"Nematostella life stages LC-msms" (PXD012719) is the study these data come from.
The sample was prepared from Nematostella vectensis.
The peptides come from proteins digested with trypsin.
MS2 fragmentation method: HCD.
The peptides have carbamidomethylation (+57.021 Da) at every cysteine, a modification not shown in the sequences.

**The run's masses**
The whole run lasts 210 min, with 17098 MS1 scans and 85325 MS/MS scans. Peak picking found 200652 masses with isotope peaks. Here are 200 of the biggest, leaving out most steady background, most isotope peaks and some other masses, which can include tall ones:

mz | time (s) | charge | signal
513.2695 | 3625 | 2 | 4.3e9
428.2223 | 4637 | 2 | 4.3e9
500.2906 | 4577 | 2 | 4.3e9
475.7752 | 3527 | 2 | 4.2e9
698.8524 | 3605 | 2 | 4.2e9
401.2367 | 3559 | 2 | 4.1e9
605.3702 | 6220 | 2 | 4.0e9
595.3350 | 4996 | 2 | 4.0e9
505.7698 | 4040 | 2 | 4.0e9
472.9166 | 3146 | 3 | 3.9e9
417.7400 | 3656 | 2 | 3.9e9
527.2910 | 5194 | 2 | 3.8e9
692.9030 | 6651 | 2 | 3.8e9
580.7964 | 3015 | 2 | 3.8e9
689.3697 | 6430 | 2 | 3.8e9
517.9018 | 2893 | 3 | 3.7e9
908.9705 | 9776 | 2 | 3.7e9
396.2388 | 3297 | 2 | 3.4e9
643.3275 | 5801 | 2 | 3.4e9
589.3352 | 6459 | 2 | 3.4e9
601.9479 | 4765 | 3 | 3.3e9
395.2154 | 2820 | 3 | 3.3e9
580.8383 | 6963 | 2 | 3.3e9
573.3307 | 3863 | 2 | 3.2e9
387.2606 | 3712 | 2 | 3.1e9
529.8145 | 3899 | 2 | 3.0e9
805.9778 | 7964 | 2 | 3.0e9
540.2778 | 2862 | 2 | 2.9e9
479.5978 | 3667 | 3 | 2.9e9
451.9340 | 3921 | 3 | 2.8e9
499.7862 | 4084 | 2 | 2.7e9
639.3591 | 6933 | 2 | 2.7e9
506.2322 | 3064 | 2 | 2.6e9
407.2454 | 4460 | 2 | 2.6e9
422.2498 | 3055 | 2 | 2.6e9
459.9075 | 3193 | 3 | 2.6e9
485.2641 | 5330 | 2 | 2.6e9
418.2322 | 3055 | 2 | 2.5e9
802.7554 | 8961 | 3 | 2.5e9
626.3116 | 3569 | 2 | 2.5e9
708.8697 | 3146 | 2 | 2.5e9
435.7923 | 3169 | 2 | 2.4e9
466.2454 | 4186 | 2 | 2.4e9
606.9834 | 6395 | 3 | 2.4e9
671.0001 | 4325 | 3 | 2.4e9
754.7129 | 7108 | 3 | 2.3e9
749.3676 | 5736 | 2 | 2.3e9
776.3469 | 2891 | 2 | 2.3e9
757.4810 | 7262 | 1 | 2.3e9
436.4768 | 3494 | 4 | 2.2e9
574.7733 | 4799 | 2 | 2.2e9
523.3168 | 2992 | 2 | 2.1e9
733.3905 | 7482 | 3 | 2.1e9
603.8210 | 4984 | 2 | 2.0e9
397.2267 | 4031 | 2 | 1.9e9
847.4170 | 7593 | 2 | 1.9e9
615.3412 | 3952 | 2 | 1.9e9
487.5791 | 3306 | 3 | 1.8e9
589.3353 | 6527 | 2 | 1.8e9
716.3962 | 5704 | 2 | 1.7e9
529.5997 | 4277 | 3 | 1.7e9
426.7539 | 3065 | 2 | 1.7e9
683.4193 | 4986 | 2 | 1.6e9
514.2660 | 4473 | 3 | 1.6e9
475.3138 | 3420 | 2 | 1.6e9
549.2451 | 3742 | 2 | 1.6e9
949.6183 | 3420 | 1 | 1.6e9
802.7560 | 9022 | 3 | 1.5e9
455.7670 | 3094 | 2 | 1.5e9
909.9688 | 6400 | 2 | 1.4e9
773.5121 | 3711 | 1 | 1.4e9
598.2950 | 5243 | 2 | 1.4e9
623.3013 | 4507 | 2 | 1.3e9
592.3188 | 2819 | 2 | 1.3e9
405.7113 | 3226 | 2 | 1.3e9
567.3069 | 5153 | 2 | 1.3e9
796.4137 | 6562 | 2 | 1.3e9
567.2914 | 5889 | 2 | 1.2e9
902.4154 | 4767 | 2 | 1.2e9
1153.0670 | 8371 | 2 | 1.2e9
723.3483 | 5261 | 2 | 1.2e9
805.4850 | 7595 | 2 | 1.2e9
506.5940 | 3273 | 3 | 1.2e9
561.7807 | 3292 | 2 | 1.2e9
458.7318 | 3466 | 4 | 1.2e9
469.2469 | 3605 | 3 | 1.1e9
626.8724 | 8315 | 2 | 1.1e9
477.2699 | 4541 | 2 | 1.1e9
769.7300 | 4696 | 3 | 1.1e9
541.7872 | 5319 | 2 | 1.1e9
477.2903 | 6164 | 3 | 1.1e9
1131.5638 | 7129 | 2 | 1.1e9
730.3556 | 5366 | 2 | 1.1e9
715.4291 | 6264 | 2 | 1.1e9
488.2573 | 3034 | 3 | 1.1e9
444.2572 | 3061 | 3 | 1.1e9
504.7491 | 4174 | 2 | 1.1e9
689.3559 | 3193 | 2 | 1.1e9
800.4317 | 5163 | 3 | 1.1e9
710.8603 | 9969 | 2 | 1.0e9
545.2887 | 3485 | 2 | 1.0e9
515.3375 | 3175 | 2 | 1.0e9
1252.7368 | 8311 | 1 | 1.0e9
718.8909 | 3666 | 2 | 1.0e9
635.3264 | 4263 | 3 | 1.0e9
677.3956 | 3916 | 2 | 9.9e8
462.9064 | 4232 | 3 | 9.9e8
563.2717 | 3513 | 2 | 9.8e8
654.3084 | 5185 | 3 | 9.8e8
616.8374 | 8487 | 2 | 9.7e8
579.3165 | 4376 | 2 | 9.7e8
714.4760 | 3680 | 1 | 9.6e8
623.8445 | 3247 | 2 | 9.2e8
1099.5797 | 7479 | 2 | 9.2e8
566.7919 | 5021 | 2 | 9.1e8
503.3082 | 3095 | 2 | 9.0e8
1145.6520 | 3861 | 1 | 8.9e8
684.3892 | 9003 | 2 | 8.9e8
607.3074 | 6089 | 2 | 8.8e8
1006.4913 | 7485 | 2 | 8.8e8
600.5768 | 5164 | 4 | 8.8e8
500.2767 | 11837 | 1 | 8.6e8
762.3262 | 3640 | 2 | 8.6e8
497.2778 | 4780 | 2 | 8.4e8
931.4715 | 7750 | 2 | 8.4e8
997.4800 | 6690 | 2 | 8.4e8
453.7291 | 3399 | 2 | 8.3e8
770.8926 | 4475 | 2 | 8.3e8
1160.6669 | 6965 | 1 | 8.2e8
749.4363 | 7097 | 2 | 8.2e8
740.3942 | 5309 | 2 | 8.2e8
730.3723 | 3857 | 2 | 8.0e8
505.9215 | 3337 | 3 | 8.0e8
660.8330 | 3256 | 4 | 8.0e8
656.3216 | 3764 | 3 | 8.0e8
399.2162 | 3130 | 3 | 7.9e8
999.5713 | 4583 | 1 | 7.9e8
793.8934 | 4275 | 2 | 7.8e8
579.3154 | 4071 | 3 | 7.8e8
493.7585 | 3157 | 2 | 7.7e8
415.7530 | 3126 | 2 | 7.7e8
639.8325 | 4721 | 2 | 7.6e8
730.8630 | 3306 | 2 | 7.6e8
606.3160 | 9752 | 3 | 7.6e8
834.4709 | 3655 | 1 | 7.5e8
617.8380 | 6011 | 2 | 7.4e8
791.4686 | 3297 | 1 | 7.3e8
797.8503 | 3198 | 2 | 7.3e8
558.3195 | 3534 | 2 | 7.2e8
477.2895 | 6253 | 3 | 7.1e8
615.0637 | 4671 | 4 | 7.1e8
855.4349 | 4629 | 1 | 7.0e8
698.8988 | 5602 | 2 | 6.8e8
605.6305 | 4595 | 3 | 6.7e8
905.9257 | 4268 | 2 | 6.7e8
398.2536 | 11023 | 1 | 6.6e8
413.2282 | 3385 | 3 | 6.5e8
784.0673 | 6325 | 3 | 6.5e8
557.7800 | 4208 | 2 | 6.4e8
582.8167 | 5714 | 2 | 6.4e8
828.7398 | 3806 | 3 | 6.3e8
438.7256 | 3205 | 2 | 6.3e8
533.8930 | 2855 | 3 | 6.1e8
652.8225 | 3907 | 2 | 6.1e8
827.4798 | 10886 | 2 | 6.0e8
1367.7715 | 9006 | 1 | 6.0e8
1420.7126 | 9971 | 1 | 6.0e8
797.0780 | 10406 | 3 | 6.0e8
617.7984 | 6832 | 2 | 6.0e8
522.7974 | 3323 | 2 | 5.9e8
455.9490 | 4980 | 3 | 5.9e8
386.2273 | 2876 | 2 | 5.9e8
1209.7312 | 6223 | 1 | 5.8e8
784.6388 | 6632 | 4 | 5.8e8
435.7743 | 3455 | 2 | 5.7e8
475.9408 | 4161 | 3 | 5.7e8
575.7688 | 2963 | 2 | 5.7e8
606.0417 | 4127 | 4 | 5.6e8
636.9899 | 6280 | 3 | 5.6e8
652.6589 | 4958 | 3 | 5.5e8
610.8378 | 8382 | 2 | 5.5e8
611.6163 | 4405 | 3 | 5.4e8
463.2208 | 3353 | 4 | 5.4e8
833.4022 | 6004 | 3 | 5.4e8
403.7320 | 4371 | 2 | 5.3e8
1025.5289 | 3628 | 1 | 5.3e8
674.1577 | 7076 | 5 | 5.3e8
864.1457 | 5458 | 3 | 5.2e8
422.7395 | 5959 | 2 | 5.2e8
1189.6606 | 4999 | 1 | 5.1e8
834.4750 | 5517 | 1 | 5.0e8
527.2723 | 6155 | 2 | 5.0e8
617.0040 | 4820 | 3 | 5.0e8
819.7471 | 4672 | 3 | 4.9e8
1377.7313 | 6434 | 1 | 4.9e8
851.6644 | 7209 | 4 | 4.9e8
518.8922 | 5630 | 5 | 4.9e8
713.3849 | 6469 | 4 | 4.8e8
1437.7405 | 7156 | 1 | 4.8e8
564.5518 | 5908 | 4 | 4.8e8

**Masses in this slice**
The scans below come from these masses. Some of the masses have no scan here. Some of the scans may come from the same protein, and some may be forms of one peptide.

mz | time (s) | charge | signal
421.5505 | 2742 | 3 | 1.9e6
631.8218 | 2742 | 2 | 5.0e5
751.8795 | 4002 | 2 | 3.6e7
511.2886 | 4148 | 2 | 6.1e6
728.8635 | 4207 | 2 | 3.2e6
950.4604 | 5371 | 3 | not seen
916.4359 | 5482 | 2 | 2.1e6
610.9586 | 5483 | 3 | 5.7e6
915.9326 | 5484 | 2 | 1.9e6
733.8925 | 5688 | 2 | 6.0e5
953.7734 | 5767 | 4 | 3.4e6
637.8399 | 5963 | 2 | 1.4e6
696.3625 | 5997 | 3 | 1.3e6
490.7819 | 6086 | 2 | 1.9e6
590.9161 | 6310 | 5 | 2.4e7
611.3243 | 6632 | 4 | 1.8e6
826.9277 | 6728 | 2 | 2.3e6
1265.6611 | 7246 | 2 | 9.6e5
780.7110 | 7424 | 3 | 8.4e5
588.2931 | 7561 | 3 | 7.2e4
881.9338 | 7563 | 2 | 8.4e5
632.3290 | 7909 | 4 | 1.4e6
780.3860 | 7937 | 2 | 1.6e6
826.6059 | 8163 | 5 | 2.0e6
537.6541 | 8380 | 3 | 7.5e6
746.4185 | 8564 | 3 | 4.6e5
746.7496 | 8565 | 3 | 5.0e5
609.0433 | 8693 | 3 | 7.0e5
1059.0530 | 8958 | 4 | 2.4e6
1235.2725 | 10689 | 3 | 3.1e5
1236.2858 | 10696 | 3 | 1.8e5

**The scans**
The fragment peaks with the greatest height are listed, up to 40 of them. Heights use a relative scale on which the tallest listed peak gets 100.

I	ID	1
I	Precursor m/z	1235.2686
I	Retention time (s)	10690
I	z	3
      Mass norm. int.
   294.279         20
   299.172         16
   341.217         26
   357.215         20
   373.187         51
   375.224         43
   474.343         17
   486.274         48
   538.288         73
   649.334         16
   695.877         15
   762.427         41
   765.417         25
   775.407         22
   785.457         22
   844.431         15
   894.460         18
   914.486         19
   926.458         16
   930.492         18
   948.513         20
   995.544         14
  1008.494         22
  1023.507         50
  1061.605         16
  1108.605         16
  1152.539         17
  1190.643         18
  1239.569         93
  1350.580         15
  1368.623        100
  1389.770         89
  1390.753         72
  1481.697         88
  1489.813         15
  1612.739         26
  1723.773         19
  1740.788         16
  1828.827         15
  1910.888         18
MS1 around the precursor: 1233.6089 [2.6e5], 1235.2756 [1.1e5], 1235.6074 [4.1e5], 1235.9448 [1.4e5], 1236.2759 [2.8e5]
Rank 1: LYPQFLSVIESTWTQGIQMIESEEENLYEVK (confident)
Fragment annotation: int QGI at 299.17, y3-H2O+ at 357.22, int PQF at 373.19, y3+ at 375.22, int PQFL at 486.27, y4+ at 538.29, b5+ at 649.33, b6+ at 762.43, y6+ at 765.42, y7+ at 894.46, b8-H2O+ at 930.49, b8+ at 948.51, y8+ at 1023.51, b9+ at 1061.61, y9+ at 1152.54, b10+ at 1190.64, y10+ at 1239.57, y11-H2O+ at 1350.58, y11+ at 1368.62, y12+ at 1481.70, y13+ at 1612.74, y14-NH3+ at 1723.77, y14+ at 1740.79, y16+ at 1910.89

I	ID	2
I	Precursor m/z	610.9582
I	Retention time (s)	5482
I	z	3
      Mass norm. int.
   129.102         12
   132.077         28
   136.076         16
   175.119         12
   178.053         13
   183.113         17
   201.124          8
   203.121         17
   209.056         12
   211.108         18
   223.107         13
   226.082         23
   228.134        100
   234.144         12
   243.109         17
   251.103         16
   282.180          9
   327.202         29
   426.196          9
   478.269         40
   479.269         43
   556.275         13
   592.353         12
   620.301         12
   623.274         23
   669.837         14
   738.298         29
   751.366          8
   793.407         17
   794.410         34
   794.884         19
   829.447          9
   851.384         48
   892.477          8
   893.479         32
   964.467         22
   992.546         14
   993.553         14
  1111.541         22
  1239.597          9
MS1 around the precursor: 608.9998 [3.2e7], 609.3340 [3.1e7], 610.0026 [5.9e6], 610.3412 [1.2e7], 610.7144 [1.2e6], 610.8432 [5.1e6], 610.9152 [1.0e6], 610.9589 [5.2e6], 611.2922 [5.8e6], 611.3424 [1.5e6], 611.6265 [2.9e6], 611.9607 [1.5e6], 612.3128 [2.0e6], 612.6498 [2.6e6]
Rank 1: NQSYVQFILDCCKR (confident)
Fragment annotation: imm. Y at 136.08, y1+ at 175.12, b2-NH3+ at 226.08, b2+ at 243.11, y6++ at 426.20, y8++ at 556.28, y9++ at 620.30, y4+ at 623.27, y10++ at 669.84, y5+ at 738.30, y11++ at 751.37, y12++ at 794.88, y6+ at 851.38, y7+ at 964.47, y8+ at 1111.54, y9+ at 1239.60

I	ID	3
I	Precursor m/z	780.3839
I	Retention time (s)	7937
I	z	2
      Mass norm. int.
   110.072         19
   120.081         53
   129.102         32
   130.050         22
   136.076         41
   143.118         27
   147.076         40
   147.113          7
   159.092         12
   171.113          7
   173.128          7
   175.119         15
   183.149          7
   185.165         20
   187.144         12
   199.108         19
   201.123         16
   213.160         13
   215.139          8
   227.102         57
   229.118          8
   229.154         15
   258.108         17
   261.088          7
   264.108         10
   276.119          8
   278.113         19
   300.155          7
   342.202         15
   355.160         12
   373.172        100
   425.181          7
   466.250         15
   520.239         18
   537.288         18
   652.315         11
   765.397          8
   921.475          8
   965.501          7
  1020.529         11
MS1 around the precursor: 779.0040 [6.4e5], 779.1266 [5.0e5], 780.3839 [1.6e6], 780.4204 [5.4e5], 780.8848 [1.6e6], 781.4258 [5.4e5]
Rank 1: IVELSTSYFFPEQ (confident)
Fragment annotation: imm. F at 120.08, y1-NH3+ at 130.05, imm. Y at 136.08, y1+ at 147.08, int LS-CO at 173.13, a2+ at 185.17, int PE-CO at 199.11, int LS at 201.12, b2+ at 213.16, int PE at 227.10, int VE at 229.12, y2-H2O+ at 258.11, y2+ at 276.12, b3+ at 342.20, y3-H2O+ at 355.16, y3+ at 373.17, y4+ at 520.24

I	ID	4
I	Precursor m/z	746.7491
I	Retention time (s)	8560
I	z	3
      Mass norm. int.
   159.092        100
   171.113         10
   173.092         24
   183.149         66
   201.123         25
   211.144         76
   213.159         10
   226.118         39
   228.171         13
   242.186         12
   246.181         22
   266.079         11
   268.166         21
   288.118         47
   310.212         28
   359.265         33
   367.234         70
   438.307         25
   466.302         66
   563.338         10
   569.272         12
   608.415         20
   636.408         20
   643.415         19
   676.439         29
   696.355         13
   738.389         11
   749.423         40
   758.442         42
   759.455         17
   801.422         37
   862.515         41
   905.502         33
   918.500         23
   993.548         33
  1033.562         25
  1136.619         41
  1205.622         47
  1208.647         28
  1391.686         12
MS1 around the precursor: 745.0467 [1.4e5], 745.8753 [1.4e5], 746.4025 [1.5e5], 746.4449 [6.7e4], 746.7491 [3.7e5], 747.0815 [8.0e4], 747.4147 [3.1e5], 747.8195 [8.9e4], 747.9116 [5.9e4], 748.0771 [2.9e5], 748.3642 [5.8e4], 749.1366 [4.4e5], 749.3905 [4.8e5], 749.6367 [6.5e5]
Rank 1: GIPLVGVPLWGDQFDNAVLVK isolated at M+1 (confident)
Fragment annotation: imm. W at 159.09, b2+ at 171.11, y2-H2O+ at 228.17, y2+ at 246.18, b3+ at 268.17, int PLV at 310.21, y3+ at 359.27, int PLVG at 367.23, int PLVGV at 466.30, int PLWGD at 569.27, a7+ at 608.42, b7+ at 636.41, y6+ at 643.42, y12++ at 696.36, y7+ at 758.44, y14++ at 801.42, y8+ at 905.50, y9+ at 1033.56, y11+ at 1205.62, y12+ at 1391.69

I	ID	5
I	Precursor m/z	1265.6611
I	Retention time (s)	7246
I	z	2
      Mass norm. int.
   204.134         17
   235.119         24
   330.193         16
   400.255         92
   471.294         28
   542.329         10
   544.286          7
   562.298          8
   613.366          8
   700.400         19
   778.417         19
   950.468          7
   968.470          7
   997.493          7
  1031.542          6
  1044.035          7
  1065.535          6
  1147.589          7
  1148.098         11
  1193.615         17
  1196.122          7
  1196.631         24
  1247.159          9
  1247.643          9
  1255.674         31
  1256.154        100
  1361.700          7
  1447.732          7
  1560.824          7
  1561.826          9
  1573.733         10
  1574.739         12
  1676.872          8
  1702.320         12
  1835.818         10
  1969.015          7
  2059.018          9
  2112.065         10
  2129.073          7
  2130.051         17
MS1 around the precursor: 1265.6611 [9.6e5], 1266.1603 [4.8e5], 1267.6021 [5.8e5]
Rank 1: HPLVDKYDLSSLESMISAAAPVGK isolated at M+2 (confident)
Fragment annotation: y2+ at 204.13, b2+ at 235.12, b3-H2O+ at 330.19, y4+ at 400.26, y5+ at 471.29, y6+ at 542.33, b5-H2O+ at 544.29, b5+ at 562.30, y7+ at 613.37, y8+ at 700.40, b8-H2O+ at 950.47, b8+ at 968.47, y11+ at 1031.54, y22++ at 1147.59, y22++ M+1 at 1148.10, y23++ at 1196.12, y23++ M+1 at 1196.63, precursor-H2O++ at 1255.67, precursor-NH3++ at 1256.15, y15+ at 1447.73, y16+ at 1560.82, y16+ M+1 at 1561.83, b20-NH3+ at 2112.07, b20+ at 2129.07

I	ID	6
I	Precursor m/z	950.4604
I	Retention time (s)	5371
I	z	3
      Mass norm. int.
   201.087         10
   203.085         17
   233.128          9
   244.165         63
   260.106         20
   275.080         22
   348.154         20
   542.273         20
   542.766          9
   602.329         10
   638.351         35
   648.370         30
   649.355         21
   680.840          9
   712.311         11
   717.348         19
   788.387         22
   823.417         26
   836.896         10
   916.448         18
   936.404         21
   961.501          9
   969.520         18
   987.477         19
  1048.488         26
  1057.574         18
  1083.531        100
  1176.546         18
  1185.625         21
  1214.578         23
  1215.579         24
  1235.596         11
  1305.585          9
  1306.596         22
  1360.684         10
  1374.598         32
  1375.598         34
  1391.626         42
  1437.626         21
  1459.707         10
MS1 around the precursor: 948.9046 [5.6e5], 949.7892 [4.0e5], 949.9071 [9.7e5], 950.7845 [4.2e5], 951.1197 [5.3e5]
Rank 1: LKGVYSPTDPTEAICMPYSSGTTGVSK isolated at M+3 (probable)
Fragment annotation: int YSP at 348.15, y11++ at 542.27, b6+ at 648.37, y7+ at 649.36, y9+ at 823.42, b9+ at 961.50, y11+ at 1083.53, y12+ at 1214.58, y12+ M+1 at 1215.58, y13+ at 1374.60, y13+ M+1 at 1375.60

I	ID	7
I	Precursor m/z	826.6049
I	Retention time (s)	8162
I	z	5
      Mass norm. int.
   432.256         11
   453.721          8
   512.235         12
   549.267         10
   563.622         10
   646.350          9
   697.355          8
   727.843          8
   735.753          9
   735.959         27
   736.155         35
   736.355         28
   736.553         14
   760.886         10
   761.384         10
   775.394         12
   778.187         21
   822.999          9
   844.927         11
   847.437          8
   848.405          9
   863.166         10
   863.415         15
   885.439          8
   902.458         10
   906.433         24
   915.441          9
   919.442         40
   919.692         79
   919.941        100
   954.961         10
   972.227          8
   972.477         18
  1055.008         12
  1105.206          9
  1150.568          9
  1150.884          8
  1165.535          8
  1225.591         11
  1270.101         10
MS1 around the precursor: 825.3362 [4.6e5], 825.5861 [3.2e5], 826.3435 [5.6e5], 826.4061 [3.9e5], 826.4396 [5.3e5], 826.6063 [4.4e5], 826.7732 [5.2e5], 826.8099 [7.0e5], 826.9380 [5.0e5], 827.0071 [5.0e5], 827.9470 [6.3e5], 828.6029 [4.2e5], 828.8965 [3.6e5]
Rank 1: EIPIPEHFDIFHLTSEIEASDKTALQCVMEVDKER isolated at M+2 (probable)
Fragment annotation: y3+ at 432.26, y7++ at 453.72, y5+ at 646.35, y6+ at 775.39, y14-H2O++ at 844.93, y7+ at 906.43, y16++ at 954.96, y18++ at 1055.01, y9+ at 1165.54, y31+++ at 1225.59, y22++ at 1270.10

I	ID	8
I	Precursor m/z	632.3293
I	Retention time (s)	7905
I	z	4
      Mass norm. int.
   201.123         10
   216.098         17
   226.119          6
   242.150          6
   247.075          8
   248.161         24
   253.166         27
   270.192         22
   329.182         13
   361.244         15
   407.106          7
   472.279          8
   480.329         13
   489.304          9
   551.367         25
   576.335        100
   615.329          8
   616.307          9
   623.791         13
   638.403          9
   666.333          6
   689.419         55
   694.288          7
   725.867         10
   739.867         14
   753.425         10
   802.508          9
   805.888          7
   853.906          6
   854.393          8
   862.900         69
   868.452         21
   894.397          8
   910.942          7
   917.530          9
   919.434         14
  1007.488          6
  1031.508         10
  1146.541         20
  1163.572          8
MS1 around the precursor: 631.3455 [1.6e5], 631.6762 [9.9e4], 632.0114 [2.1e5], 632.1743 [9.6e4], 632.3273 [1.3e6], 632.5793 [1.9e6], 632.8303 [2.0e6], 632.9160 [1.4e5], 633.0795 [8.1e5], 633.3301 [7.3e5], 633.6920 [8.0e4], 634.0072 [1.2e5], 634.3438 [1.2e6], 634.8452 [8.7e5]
Rank 1: LRPLASDDYN[Deamidated]KGFMDLLSQLTK (confident)
Fragment annotation: int LS at 201.12, int SQ at 216.10, int QL at 242.15, int MD at 247.08, y2+ at 248.16, b2-NH3+ at 253.17, b2+ at 270.19, int LSQ at 329.18, y3+ at 361.24, y4-NH3+ at 472.28, b4+ at 480.33, y4+ at 489.30, b5+ at 551.37, y5+ at 576.34, b6+ at 638.40, b12++ at 666.33, y6+ at 689.42, b13++ at 739.87, b7+ at 753.43, y7+ at 802.51, b15-NH3++ at 854.39, b15++ at 862.90, b8+ at 868.45, y8+ at 917.53, b9+ at 1031.51, b10+ at 1146.54

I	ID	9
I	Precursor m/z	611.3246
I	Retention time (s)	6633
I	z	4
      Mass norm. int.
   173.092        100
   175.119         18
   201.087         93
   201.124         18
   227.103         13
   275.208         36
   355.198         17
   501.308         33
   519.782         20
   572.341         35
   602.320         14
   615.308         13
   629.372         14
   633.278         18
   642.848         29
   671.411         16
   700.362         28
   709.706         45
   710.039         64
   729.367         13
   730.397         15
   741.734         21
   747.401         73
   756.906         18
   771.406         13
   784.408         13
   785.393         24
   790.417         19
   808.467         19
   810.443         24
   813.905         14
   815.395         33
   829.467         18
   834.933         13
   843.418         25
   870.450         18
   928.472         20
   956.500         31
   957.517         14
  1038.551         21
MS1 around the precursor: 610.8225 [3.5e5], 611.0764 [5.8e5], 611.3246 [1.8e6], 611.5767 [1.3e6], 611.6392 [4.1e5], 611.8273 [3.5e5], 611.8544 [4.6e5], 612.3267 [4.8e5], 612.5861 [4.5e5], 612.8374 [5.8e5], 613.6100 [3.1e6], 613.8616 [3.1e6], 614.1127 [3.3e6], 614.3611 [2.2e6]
Rank 1: AEISEREILDFVTEHVAPEKK isolated at M+2 (confident)
Fragment annotation: a2+ at 173.09, b2+ at 201.09, int IS at 201.12, int PE at 227.10, y2+ at 275.21, int PEK at 355.20, y4+ at 501.31, y9++ at 519.78, y5+ at 572.34, y11++ at 642.85, y6+ at 671.41, y12++ at 700.36, y18+++ at 709.71, y18+++ M+1 at 710.04, y19+++ at 747.40, y13++ at 756.91, y20+++ at 790.42, y7+ at 808.47, b7+ at 815.40, b8+ at 928.47, y9+ at 1038.55

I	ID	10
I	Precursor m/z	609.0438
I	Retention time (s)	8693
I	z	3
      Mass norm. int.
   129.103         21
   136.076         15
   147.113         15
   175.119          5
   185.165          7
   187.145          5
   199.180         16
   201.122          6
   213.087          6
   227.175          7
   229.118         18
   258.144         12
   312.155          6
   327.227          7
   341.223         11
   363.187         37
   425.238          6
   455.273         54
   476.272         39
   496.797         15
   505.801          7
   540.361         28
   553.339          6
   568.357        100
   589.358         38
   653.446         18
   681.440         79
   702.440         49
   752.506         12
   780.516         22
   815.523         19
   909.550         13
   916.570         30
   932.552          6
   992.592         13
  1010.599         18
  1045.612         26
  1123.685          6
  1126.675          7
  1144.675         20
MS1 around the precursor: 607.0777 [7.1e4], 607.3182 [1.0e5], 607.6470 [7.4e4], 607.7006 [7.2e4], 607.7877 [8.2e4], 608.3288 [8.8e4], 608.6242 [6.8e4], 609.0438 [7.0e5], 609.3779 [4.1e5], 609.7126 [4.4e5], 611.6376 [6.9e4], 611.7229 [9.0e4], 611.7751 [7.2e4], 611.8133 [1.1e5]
Rank 1: RIGQLIVETLLLLSEK (confident)
Fragment annotation: y1-H2O+ at 129.10, y1+ at 147.11, int LI-CO at 199.18, int LS at 201.12, int LI at 227.18, int VE at 229.12, y2-H2O+ at 258.14, b6++ at 341.22, y3+ at 363.19, b4+ at 455.27, y4+ at 476.27, b9-H2O++ at 496.80, b9++ at 505.80, a5+ at 540.36, b10-H2O++ at 553.34, b5+ at 568.36, y5+ at 589.36, a6+ at 653.45, b6+ at 681.44, y6+ at 702.44, y7+ at 815.52, b8+ at 909.55, y8+ at 916.57, b9-H2O+ at 992.59, b9+ at 1010.60, y9+ at 1045.61, b10+ at 1123.69, y10-H2O+ at 1126.68, y10+ at 1144.68

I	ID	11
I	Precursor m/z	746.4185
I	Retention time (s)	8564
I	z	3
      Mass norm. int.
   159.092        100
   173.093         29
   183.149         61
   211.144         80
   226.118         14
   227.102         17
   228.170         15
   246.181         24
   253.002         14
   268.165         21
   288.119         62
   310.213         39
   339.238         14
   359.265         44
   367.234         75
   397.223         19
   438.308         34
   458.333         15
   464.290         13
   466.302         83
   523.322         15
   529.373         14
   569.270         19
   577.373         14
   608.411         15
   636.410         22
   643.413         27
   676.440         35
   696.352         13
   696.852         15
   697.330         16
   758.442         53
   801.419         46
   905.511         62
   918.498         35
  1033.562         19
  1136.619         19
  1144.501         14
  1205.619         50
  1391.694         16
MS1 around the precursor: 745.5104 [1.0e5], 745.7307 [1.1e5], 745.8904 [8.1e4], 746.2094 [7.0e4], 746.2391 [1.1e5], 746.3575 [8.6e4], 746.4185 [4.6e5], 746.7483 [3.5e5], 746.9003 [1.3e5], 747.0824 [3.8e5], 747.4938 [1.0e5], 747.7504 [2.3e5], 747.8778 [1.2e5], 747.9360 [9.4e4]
Rank 1: GIPLVGVPLWGDQFDNAVLVK (confident)
Fragment annotation: imm. W at 159.09, int IP-CO at 183.15, int IP at 211.14, y2-H2O+ at 228.17, y2+ at 246.18, b3+ at 268.17, int PLV at 310.21, y3+ at 359.27, int PLVG at 367.23, int PLW at 397.22, y4+ at 458.33, int PLVGV at 466.30, y5+ at 529.37, int PLWGD at 569.27, a7+ at 608.41, b7+ at 636.41, y6+ at 643.41, y12++ at 696.35, y12++ M+1 at 696.85, int PLWGDQ at 697.33, y7+ at 758.44, y14++ at 801.42, y8+ at 905.51, y9+ at 1033.56, y11+ at 1205.62, y12+ at 1391.69

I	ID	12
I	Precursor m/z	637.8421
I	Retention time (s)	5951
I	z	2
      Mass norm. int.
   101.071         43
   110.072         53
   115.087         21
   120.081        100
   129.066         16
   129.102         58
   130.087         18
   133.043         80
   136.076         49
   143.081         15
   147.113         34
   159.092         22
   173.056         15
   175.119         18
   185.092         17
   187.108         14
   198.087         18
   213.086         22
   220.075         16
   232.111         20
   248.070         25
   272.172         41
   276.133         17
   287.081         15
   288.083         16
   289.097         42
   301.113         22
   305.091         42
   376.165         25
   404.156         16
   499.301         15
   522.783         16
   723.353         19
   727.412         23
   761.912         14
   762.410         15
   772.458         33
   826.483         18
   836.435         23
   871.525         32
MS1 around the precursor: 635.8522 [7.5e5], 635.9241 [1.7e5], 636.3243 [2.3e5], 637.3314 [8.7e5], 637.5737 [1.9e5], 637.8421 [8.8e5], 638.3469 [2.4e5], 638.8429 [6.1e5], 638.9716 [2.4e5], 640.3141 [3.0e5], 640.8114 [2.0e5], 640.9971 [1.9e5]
Rank 1: CSGVVGDLLNIK (probable)
Fragment annotation: y1-H2O+ at 129.10, y1-NH3+ at 130.09, a1+ at 133.04, y1+ at 147.11, a2+ at 220.08, b2+ at 248.07, b3-H2O+ at 287.08, b3+ at 305.09, a4+ at 376.17, b4+ at 404.16, y7+ at 772.46, y8+ at 871.53

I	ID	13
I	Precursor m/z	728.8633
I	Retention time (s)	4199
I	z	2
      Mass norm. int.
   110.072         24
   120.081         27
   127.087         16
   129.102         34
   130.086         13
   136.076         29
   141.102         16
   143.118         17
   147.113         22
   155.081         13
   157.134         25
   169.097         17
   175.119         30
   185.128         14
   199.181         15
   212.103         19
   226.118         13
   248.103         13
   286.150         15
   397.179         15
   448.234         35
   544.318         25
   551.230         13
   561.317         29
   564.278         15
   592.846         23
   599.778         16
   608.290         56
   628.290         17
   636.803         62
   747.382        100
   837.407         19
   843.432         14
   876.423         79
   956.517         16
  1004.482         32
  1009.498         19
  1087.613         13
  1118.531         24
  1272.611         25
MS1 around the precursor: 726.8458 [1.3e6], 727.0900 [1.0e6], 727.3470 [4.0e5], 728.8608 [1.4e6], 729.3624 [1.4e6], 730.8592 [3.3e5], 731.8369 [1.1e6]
Rank 1: ALGPNQEGEICLR (likely) / ALGPNQEGEICIR (unlikely)
Leucine and isoleucine cannot be told apart here.
Fragment annotation for the first candidate: int GP-CO at 127.09, int GP at 155.08, a2+ at 157.13, y1+ at 175.12, b2+ at 185.13, int PN at 212.10, y3+ at 448.23, y4+ at 561.32, b6-NH3+ at 564.28, y10-NH3++ at 599.78, y10++ at 608.29, y11-NH3++ at 628.29, y11++ at 636.80, y6+ at 747.38, y7+ at 876.42, y8+ at 1004.48, b10+ at 1009.50, y9+ at 1118.53, y11+ at 1272.61

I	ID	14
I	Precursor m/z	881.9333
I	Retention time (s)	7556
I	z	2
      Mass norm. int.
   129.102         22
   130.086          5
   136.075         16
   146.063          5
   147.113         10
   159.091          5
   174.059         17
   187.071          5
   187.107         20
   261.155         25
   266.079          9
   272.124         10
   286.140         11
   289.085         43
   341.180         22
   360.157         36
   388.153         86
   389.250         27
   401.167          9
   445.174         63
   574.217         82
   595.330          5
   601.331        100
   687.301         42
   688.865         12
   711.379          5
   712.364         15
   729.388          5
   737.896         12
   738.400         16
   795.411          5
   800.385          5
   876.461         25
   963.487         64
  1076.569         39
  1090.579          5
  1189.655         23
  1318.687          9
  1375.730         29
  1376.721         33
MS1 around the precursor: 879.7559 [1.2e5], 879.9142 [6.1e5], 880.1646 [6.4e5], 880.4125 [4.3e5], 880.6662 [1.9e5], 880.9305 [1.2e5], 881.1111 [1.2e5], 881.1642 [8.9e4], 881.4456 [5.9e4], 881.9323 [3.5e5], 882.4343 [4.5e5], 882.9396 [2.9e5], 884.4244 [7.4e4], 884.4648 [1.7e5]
Rank 1: [Acetyl]-MDVGELLSFQPDKGGK (probable)
Fragment annotation: y1-H2O+ at 129.10, y1-NH3+ at 130.09, a1+ at 146.06, y1+ at 147.11, b1+ at 174.06, int GE at 187.07, y2-NH3+ at 187.11, y3+ at 261.16, int DVG at 272.12, int VGE at 286.14, b2+ at 289.09, int PDK at 341.18, a3+ at 360.16, b3+ at 388.15, y4+ at 389.25, int DVGE at 401.17, b4+ at 445.17, b5+ at 574.22, y11++ at 595.33, y6+ at 601.33, b6+ at 687.30, y7-H2O+ at 711.38, y7-NH3+ at 712.36, y7+ at 729.39, y14++ at 737.90, y14++ M+1 at 738.40, y15++ at 795.41, b7+ at 800.39, y8+ at 876.46, y9+ at 963.49, y10+ at 1076.57, y11+ at 1189.66, y12+ at 1318.69, y13+ at 1375.73

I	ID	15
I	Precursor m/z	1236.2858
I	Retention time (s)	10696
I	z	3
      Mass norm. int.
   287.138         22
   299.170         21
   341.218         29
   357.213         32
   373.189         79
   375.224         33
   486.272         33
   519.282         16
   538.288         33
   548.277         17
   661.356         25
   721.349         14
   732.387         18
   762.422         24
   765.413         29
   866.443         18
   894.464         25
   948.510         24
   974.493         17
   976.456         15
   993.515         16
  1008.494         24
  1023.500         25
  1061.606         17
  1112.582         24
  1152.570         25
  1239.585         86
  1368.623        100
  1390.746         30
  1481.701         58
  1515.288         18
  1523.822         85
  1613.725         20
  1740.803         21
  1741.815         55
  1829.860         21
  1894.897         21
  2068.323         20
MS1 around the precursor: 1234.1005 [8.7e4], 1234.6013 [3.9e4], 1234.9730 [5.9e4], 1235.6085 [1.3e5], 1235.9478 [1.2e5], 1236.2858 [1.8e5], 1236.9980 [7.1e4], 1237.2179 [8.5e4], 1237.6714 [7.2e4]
Rank 1: LYPQFLSVIESTWTQGIQMIESEEENLYEVK isolated at M+3 (probable)
Fragment annotation: int TQG at 287.14, int QGI at 299.17, y3-H2O+ at 357.21, int PQF at 373.19, y3+ at 375.22, int PQFL at 486.27, y4+ at 538.29, b6+ at 762.42, y6+ at 765.41, y7+ at 894.46, b8+ at 948.51, y8+ at 1023.50, b9+ at 1061.61, y10+ at 1239.59, y11+ at 1368.62, y12+ at 1481.70, y14+ at 1740.80, y14+ M+1 at 1741.82

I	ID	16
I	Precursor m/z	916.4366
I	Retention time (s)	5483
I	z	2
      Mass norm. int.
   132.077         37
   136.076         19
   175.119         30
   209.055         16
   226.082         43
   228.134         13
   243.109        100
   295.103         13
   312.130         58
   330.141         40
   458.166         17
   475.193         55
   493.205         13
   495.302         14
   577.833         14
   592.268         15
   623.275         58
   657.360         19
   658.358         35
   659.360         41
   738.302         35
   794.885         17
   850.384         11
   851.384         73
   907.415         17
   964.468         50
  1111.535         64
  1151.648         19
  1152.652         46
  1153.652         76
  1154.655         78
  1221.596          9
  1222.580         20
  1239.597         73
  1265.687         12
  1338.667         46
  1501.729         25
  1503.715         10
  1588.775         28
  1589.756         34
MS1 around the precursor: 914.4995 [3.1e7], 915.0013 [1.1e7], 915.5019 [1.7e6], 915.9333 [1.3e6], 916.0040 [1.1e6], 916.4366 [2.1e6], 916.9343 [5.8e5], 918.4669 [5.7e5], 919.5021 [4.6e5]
Rank 1: NQSYVQFILDCCKR isolated at M+1 (confident)
Fragment annotation: imm. Y at 136.08, y1+ at 175.12, b2-NH3+ at 226.08, int VQ at 228.13, b2+ at 243.11, b3-H2O+ at 312.13, b3+ at 330.14, b4-H2O+ at 475.19, b4+ at 493.21, b5+ at 592.27, y4+ at 623.28, y5+ at 738.30, y12++ at 794.89, y6+ at 851.38, precursor-NH3++ at 907.42, y7+ at 964.47, y8+ at 1111.54, y9-H2O+ at 1221.60, y9-NH3+ at 1222.58, y9+ at 1239.60, y10+ at 1338.67, y11+ at 1501.73

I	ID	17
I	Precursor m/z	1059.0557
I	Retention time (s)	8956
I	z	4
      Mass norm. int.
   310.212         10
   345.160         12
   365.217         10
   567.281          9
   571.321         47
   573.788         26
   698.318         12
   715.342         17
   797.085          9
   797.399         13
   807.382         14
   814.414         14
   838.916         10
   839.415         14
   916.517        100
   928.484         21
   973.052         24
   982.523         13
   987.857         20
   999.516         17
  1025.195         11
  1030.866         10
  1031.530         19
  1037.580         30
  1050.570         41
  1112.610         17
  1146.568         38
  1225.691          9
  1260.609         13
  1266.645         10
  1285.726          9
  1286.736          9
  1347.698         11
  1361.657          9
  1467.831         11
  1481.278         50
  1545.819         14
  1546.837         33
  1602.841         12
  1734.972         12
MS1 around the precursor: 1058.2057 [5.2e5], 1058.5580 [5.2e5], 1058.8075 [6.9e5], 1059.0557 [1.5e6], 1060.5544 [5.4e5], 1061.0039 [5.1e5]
Rank 1: unidentified

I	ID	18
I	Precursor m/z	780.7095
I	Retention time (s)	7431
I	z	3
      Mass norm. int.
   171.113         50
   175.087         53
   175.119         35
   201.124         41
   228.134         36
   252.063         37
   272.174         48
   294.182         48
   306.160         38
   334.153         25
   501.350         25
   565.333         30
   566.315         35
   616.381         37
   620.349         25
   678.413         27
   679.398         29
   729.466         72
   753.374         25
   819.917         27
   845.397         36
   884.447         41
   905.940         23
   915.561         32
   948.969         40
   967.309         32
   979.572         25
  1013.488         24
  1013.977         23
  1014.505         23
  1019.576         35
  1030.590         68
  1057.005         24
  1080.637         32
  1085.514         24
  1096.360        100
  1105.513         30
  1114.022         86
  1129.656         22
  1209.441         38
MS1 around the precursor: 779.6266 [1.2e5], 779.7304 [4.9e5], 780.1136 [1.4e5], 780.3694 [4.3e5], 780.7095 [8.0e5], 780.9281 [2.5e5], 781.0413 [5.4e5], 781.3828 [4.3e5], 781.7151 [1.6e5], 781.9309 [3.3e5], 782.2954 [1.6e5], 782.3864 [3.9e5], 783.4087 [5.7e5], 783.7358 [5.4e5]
Rank 1: LGGSEEEYEEHTTSILASLFK (confident)
Fragment annotation: b2+ at 171.11, b3+ at 228.13, y2+ at 294.18, y5+ at 565.33, y6+ at 678.41, y14++ at 819.92, y15++ at 884.45, y16++ at 948.97, y9+ at 979.57, y17++ at 1013.49, y18++ at 1057.01, y10+ at 1080.64, y19++ at 1085.51, y20-NH3++ at 1105.51, y20++ at 1114.02

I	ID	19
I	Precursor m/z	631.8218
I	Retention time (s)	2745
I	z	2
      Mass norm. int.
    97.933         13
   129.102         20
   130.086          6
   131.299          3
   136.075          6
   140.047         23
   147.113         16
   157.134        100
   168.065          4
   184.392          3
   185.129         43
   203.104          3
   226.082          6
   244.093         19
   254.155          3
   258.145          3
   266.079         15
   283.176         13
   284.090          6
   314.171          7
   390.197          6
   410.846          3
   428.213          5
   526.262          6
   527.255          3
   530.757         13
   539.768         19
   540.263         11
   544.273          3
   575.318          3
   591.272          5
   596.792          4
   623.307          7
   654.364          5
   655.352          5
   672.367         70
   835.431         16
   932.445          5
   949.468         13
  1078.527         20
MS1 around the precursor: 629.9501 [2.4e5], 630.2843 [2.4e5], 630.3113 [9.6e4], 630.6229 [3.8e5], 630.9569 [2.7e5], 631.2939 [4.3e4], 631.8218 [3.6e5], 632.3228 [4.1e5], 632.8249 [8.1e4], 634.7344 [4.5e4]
Rank 1: AIENYPGKNEK (confident)
Fragment annotation: y1-H2O+ at 129.10, y1-NH3+ at 130.09, imm. Y at 136.08, y1+ at 147.11, a2+ at 157.13, b2+ at 185.13, int EN-H2O at 226.08, int EN at 244.09, y2-H2O+ at 258.15, int PGK at 283.18, b3+ at 314.17, y3+ at 390.20, b4+ at 428.21, int PGKNE at 526.26, y9-H2O++ at 530.76, y9++ at 539.77, y5+ at 575.32, b5+ at 591.27, precursor-NH3++ at 623.31, y6-H2O+ at 654.36, y6-NH3+ at 655.35, y6+ at 672.37, y7+ at 835.43, y8-NH3+ at 932.45, y8+ at 949.47, y9+ at 1078.53

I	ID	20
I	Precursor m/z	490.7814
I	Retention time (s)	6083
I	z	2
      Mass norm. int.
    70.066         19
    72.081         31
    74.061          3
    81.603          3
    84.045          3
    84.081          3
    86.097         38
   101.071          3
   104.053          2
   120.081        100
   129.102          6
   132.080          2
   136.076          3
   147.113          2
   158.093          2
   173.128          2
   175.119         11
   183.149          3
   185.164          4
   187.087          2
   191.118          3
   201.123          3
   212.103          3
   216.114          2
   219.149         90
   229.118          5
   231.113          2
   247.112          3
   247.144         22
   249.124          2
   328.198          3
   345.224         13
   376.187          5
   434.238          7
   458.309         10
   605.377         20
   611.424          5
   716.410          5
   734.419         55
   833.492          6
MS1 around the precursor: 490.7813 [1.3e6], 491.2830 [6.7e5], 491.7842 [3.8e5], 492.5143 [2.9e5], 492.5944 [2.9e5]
Rank 1: FVEFLGLR (confident)
Fragment annotation: imm. V at 72.08, imm. E-H2O at 84.05, imm. L/I at 86.10, imm. F at 120.08, y1-NH3+ at 158.09, y1+ at 175.12, int VE-CO at 201.12, a2+ at 219.15, int VE at 229.12, b2+ at 247.14, y3-NH3+ at 328.20, y3+ at 345.22, b3+ at 376.19, y4+ at 458.31, y5+ at 605.38, y6-H2O+ at 716.41, y6+ at 734.42, y7+ at 833.49

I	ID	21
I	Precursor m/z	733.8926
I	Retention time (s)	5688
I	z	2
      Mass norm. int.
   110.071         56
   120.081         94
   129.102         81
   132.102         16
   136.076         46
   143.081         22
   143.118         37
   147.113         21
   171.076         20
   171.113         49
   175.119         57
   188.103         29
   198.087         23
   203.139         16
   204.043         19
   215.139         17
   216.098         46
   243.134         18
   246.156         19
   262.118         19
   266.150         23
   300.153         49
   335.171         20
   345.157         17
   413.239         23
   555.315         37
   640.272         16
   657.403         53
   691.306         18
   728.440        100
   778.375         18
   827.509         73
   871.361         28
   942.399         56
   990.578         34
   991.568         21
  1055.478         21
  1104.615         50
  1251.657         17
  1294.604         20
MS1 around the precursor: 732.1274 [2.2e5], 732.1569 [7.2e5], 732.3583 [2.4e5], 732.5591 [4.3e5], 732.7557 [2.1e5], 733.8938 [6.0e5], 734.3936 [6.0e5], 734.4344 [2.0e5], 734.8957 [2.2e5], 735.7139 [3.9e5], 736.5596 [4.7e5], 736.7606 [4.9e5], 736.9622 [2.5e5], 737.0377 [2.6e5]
Rank 1: NTFNYVAGQLIAR (confident)
Fragment annotation: imm. F at 120.08, imm. Y at 136.08, int VA-CO at 143.12, int VA at 171.11, y1+ at 175.12, a2+ at 188.10, b2-H2O+ at 198.09, b2+ at 216.10, y2+ at 246.16, int FN at 262.12, a3+ at 335.17, b3-H2O+ at 345.16, b5+ at 640.27, y6+ at 657.40, y7+ at 728.44, y8+ at 827.51, y9+ at 990.58, y10+ at 1104.62

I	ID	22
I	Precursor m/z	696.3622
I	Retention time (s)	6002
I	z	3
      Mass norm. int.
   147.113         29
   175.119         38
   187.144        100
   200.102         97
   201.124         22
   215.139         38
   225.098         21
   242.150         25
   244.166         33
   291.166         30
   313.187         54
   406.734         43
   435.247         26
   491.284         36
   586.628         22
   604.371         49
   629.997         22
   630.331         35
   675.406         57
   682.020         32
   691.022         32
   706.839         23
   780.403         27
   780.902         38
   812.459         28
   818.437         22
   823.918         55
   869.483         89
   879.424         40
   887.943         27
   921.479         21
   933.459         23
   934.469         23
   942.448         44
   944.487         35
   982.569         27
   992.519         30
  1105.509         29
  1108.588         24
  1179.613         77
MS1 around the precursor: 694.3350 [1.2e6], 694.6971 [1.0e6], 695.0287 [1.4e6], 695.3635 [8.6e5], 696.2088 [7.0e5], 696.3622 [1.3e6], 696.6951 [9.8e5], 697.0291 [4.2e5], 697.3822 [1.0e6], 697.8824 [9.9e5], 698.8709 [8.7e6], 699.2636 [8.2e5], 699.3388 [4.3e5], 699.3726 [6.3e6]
Rank 1: [Carbamyl]-GVLQSHYNYIGHALSLGSK (likely)
Fragment annotation: y1+ at 147.11, b2+ at 200.10, int LS at 201.12, int SH at 225.10, int LQ at 242.15, y3+ at 291.17, b3+ at 313.19, y8++ at 406.73, y9++ at 435.25, y5+ at 491.28, y6+ at 604.37, y17+++ at 630.00, y12++ at 630.33, y7+ at 675.41, b12++ at 706.84, y14++ at 780.40, y14++ M+1 at 780.90, y8+ at 812.46, y15++ at 823.92, y9+ at 869.48, y16-NH3++ at 879.42, y16++ at 887.94, b8+ at 942.45, y17++ at 944.49, y10+ at 982.57, b9+ at 1105.51

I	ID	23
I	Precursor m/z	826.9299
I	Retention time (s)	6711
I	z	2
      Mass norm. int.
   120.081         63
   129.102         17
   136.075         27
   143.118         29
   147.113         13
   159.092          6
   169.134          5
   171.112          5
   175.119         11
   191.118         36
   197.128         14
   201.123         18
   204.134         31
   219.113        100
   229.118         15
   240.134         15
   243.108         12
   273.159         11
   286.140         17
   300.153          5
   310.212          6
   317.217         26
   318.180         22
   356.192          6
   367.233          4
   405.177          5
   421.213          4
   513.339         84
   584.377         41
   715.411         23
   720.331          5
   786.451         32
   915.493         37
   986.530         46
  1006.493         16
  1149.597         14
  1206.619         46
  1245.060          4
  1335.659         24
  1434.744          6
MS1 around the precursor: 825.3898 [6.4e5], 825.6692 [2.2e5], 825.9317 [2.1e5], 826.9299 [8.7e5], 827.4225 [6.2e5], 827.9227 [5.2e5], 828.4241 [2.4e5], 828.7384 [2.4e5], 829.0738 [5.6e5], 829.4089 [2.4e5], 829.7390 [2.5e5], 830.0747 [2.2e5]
Rank 1: FAVEGYAEAMAPVLGK (probable)
Fragment annotation: imm. F at 120.08, y1-H2O+ at 129.10, imm. Y at 136.08, int AV-CO at 143.12, y1+ at 147.11, int PV-CO at 169.13, int AV at 171.11, a2+ at 191.12, int PV at 197.13, int VE-CO at 201.12, y2+ at 204.13, b2+ at 219.11, int VE at 229.12, int VEG at 286.14, int AVE at 300.15, int PVL at 310.21, y3+ at 317.22, b3+ at 318.18, int PVLG at 367.23, y5+ at 513.34, y6+ at 584.38, y7+ at 715.41, b7-H2O+ at 720.33, y8+ at 786.45, y9+ at 915.49, y10+ at 986.53, y11+ at 1149.60, y12+ at 1206.62, y13+ at 1335.66

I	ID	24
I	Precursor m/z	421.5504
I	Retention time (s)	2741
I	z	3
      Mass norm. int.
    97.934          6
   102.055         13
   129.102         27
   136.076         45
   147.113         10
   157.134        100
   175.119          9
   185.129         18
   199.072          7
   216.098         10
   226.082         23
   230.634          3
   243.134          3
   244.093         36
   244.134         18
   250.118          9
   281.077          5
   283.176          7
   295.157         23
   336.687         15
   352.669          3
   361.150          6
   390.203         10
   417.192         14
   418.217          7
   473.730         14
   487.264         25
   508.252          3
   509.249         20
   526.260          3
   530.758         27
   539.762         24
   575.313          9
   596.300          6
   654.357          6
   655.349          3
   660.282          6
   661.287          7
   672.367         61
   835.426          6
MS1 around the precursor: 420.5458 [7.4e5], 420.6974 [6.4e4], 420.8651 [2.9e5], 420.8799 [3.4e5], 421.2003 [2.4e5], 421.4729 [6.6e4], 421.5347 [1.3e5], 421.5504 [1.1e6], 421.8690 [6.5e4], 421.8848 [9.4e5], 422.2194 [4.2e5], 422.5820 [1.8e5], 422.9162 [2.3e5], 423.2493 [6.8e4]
Same neutral mass as scan 19, at another charge and at about the same time. Recurring here: scan 19's b2+, y1+, y3+, y5+, y6+, y7+ and y9++.
Rank 1: AIENYPGKNEK (confident)
Fragment annotation: imm. E at 102.06, y1-H2O+ at 129.10, imm. Y at 136.08, y1+ at 147.11, a2+ at 157.13, b2+ at 185.13, int EN-CO at 216.10, int EN-H2O at 226.08, int IE at 243.13, int EN at 244.09, int PGK at 283.18, y6++ at 336.69, y3+ at 390.20, y7++ at 418.22, int PGKNE at 526.26, y9-H2O++ at 530.76, y9++ at 539.76, y5+ at 575.31, y10++ at 596.30, y6-H2O+ at 654.36, y6+ at 672.37, y7+ at 835.43

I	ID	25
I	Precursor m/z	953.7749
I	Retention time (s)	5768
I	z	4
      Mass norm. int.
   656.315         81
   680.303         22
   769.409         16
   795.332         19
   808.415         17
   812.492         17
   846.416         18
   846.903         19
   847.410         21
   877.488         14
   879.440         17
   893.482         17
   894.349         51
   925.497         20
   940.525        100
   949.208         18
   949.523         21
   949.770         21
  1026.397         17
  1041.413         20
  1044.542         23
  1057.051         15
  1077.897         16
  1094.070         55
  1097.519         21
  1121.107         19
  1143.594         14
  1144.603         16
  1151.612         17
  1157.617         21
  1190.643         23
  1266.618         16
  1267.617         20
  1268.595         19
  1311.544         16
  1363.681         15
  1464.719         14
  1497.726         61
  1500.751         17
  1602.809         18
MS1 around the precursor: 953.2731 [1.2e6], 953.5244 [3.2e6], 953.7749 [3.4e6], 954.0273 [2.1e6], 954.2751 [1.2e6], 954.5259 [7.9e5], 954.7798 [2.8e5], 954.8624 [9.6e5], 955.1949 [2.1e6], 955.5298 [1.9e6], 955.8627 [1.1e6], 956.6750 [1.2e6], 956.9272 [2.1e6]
Rank 1: unidentified

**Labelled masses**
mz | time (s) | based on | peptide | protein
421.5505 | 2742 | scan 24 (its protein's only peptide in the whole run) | AIENYPGKNEK | Tetraspanin (A7S901) (rests on one peptide)
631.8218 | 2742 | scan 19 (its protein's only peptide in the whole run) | AIENYPGKNEK | Tetraspanin (A7S901) (rests on one peptide)
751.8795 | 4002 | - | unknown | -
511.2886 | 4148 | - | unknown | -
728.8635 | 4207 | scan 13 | ALGPNQEGEICLR (I or L uncertain) | Luciferin 4-monooxygenase (A7SDT0)
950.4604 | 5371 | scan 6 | LKGVYSPTDPTEAICMPYSSGTTGVSK isolated at M+3 | Luciferin 4-monooxygenase (A7SDT0)
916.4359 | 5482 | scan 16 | NQSYVQFILDCCKR isolated at M+1 | Luciferin 4-monooxygenase (A7SDT0)
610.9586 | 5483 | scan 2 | NQSYVQFILDCCKR | Luciferin 4-monooxygenase (A7SDT0)
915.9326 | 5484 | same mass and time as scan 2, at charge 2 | NQSYVQFILDCCKR | Luciferin 4-monooxygenase (A7SDT0)
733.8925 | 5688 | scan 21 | NTFNYVAGQLIAR | Glucuronosyltransferase (A7SFQ4)
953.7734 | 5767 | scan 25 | unknown | -
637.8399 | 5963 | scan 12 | CSGVVGDLLNIK | Retinol dehydrogenase 8 (A7S0P8)
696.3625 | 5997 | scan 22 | [Carbamyl]-GVLQSHYNYIGHALSLGSK (uncertain) | Luciferin 4-monooxygenase (A7SDT0), if the peptide is right
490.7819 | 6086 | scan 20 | FVEFLGLR | Beta-catenin-like protein 1 (A7S818)
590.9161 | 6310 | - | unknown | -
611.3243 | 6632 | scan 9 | AEISEREILDFVTEHVAPEKK isolated at M+2 | Luciferin 4-monooxygenase (A7SDT0)
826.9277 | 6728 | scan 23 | FAVEGYAEAMAPVLGK | Retinol dehydrogenase 8 (A7S0P8)
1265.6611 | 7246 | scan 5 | HPLVDKYDLSSLESMISAAAPVGK isolated at M+2 | Luciferin 4-monooxygenase (A7SDT0)
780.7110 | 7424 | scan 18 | LGGSEEEYEEHTTSILASLFK | Beta-catenin-like protein 1 (A7S818)
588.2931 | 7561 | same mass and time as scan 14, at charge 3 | [Acetyl]-MDVGELLSFQPDKGGK | Beta-catenin-like protein 1 (A7S818)
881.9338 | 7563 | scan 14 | [Acetyl]-MDVGELLSFQPDKGGK | Beta-catenin-like protein 1 (A7S818)
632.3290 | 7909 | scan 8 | LRPLASDDYN[Deamidated]KGFMDLLSQLTK | Glucosamine 6-phosphate N-acetyltransferase (A7S7U8)
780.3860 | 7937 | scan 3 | IVELSTSYFFPEQ | Retinol dehydrogenase 8 (A7S0P8)
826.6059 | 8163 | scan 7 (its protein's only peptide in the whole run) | EIPIPEHFDIFHLTSEIEASDKTALQCVMEVDKER isolated at M+2 | ATP-binding cassette sub-family F member 2 (A7SFE5) (rests on one peptide)
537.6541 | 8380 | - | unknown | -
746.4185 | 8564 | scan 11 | GIPLVGVPLWGDQFDNAVLVK | Glucuronosyltransferase (A7SFQ4)
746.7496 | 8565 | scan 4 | GIPLVGVPLWGDQFDNAVLVK isolated at M+1 | Glucuronosyltransferase (A7SFQ4)
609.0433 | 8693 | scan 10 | RIGQLIVETLLLLSEK | Glucosamine 6-phosphate N-acetyltransferase (A7S7U8)
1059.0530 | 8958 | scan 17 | unknown | -
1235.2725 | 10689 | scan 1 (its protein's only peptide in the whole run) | LYPQFLSVIESTWTQGIQMIESEEENLYEVK | Uncharacterized protein (A7TD61) (rests on one peptide)
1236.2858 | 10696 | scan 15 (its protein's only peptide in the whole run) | LYPQFLSVIESTWTQGIQMIESEEENLYEVK isolated at M+3 | Uncharacterized protein (A7TD61) (rests on one peptide)

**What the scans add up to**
- Scans 2, 5, 6, 9, 13 and 16: 5 peptides of Luciferin 4-monooxygenase (NEMVEDRAFT_v1g114506, A7SDT0). These scans cover residues 17-30, 161-187, 279-302, 365-377 and 473-493 of its 524 residues. Scan 22 may belong here too.
- Scans 3, 12 and 23: 3 peptides of Retinol dehydrogenase 8 (NEMVEDRAFT_v1g165005, A7S0P8). These scans cover residues 83-94, 194-209 and 311-323 of its 323 residues.
- Scans 4, 11 and 21: 2 peptides of Glucuronosyltransferase (NEMVEDRAFT_v1g116699, A7SFQ4). These scans cover residues 174-186 and 349-369 of its 491 residues.
- Scans 8 and 10: 2 peptides of Glucosamine 6-phosphate N-acetyltransferase (NEMVEDRAFT_v1g107874, A7S7U8). These scans cover residues 40-61 and 132-147 of its 185 residues.
- Scans 14, 18 and 20: 3 peptides of Beta-catenin-like protein 1 (NEMVEDRAFT_v1g186817, A7S818). These scans cover residues 1-16, 365-372 and 388-408 of its 555 residues.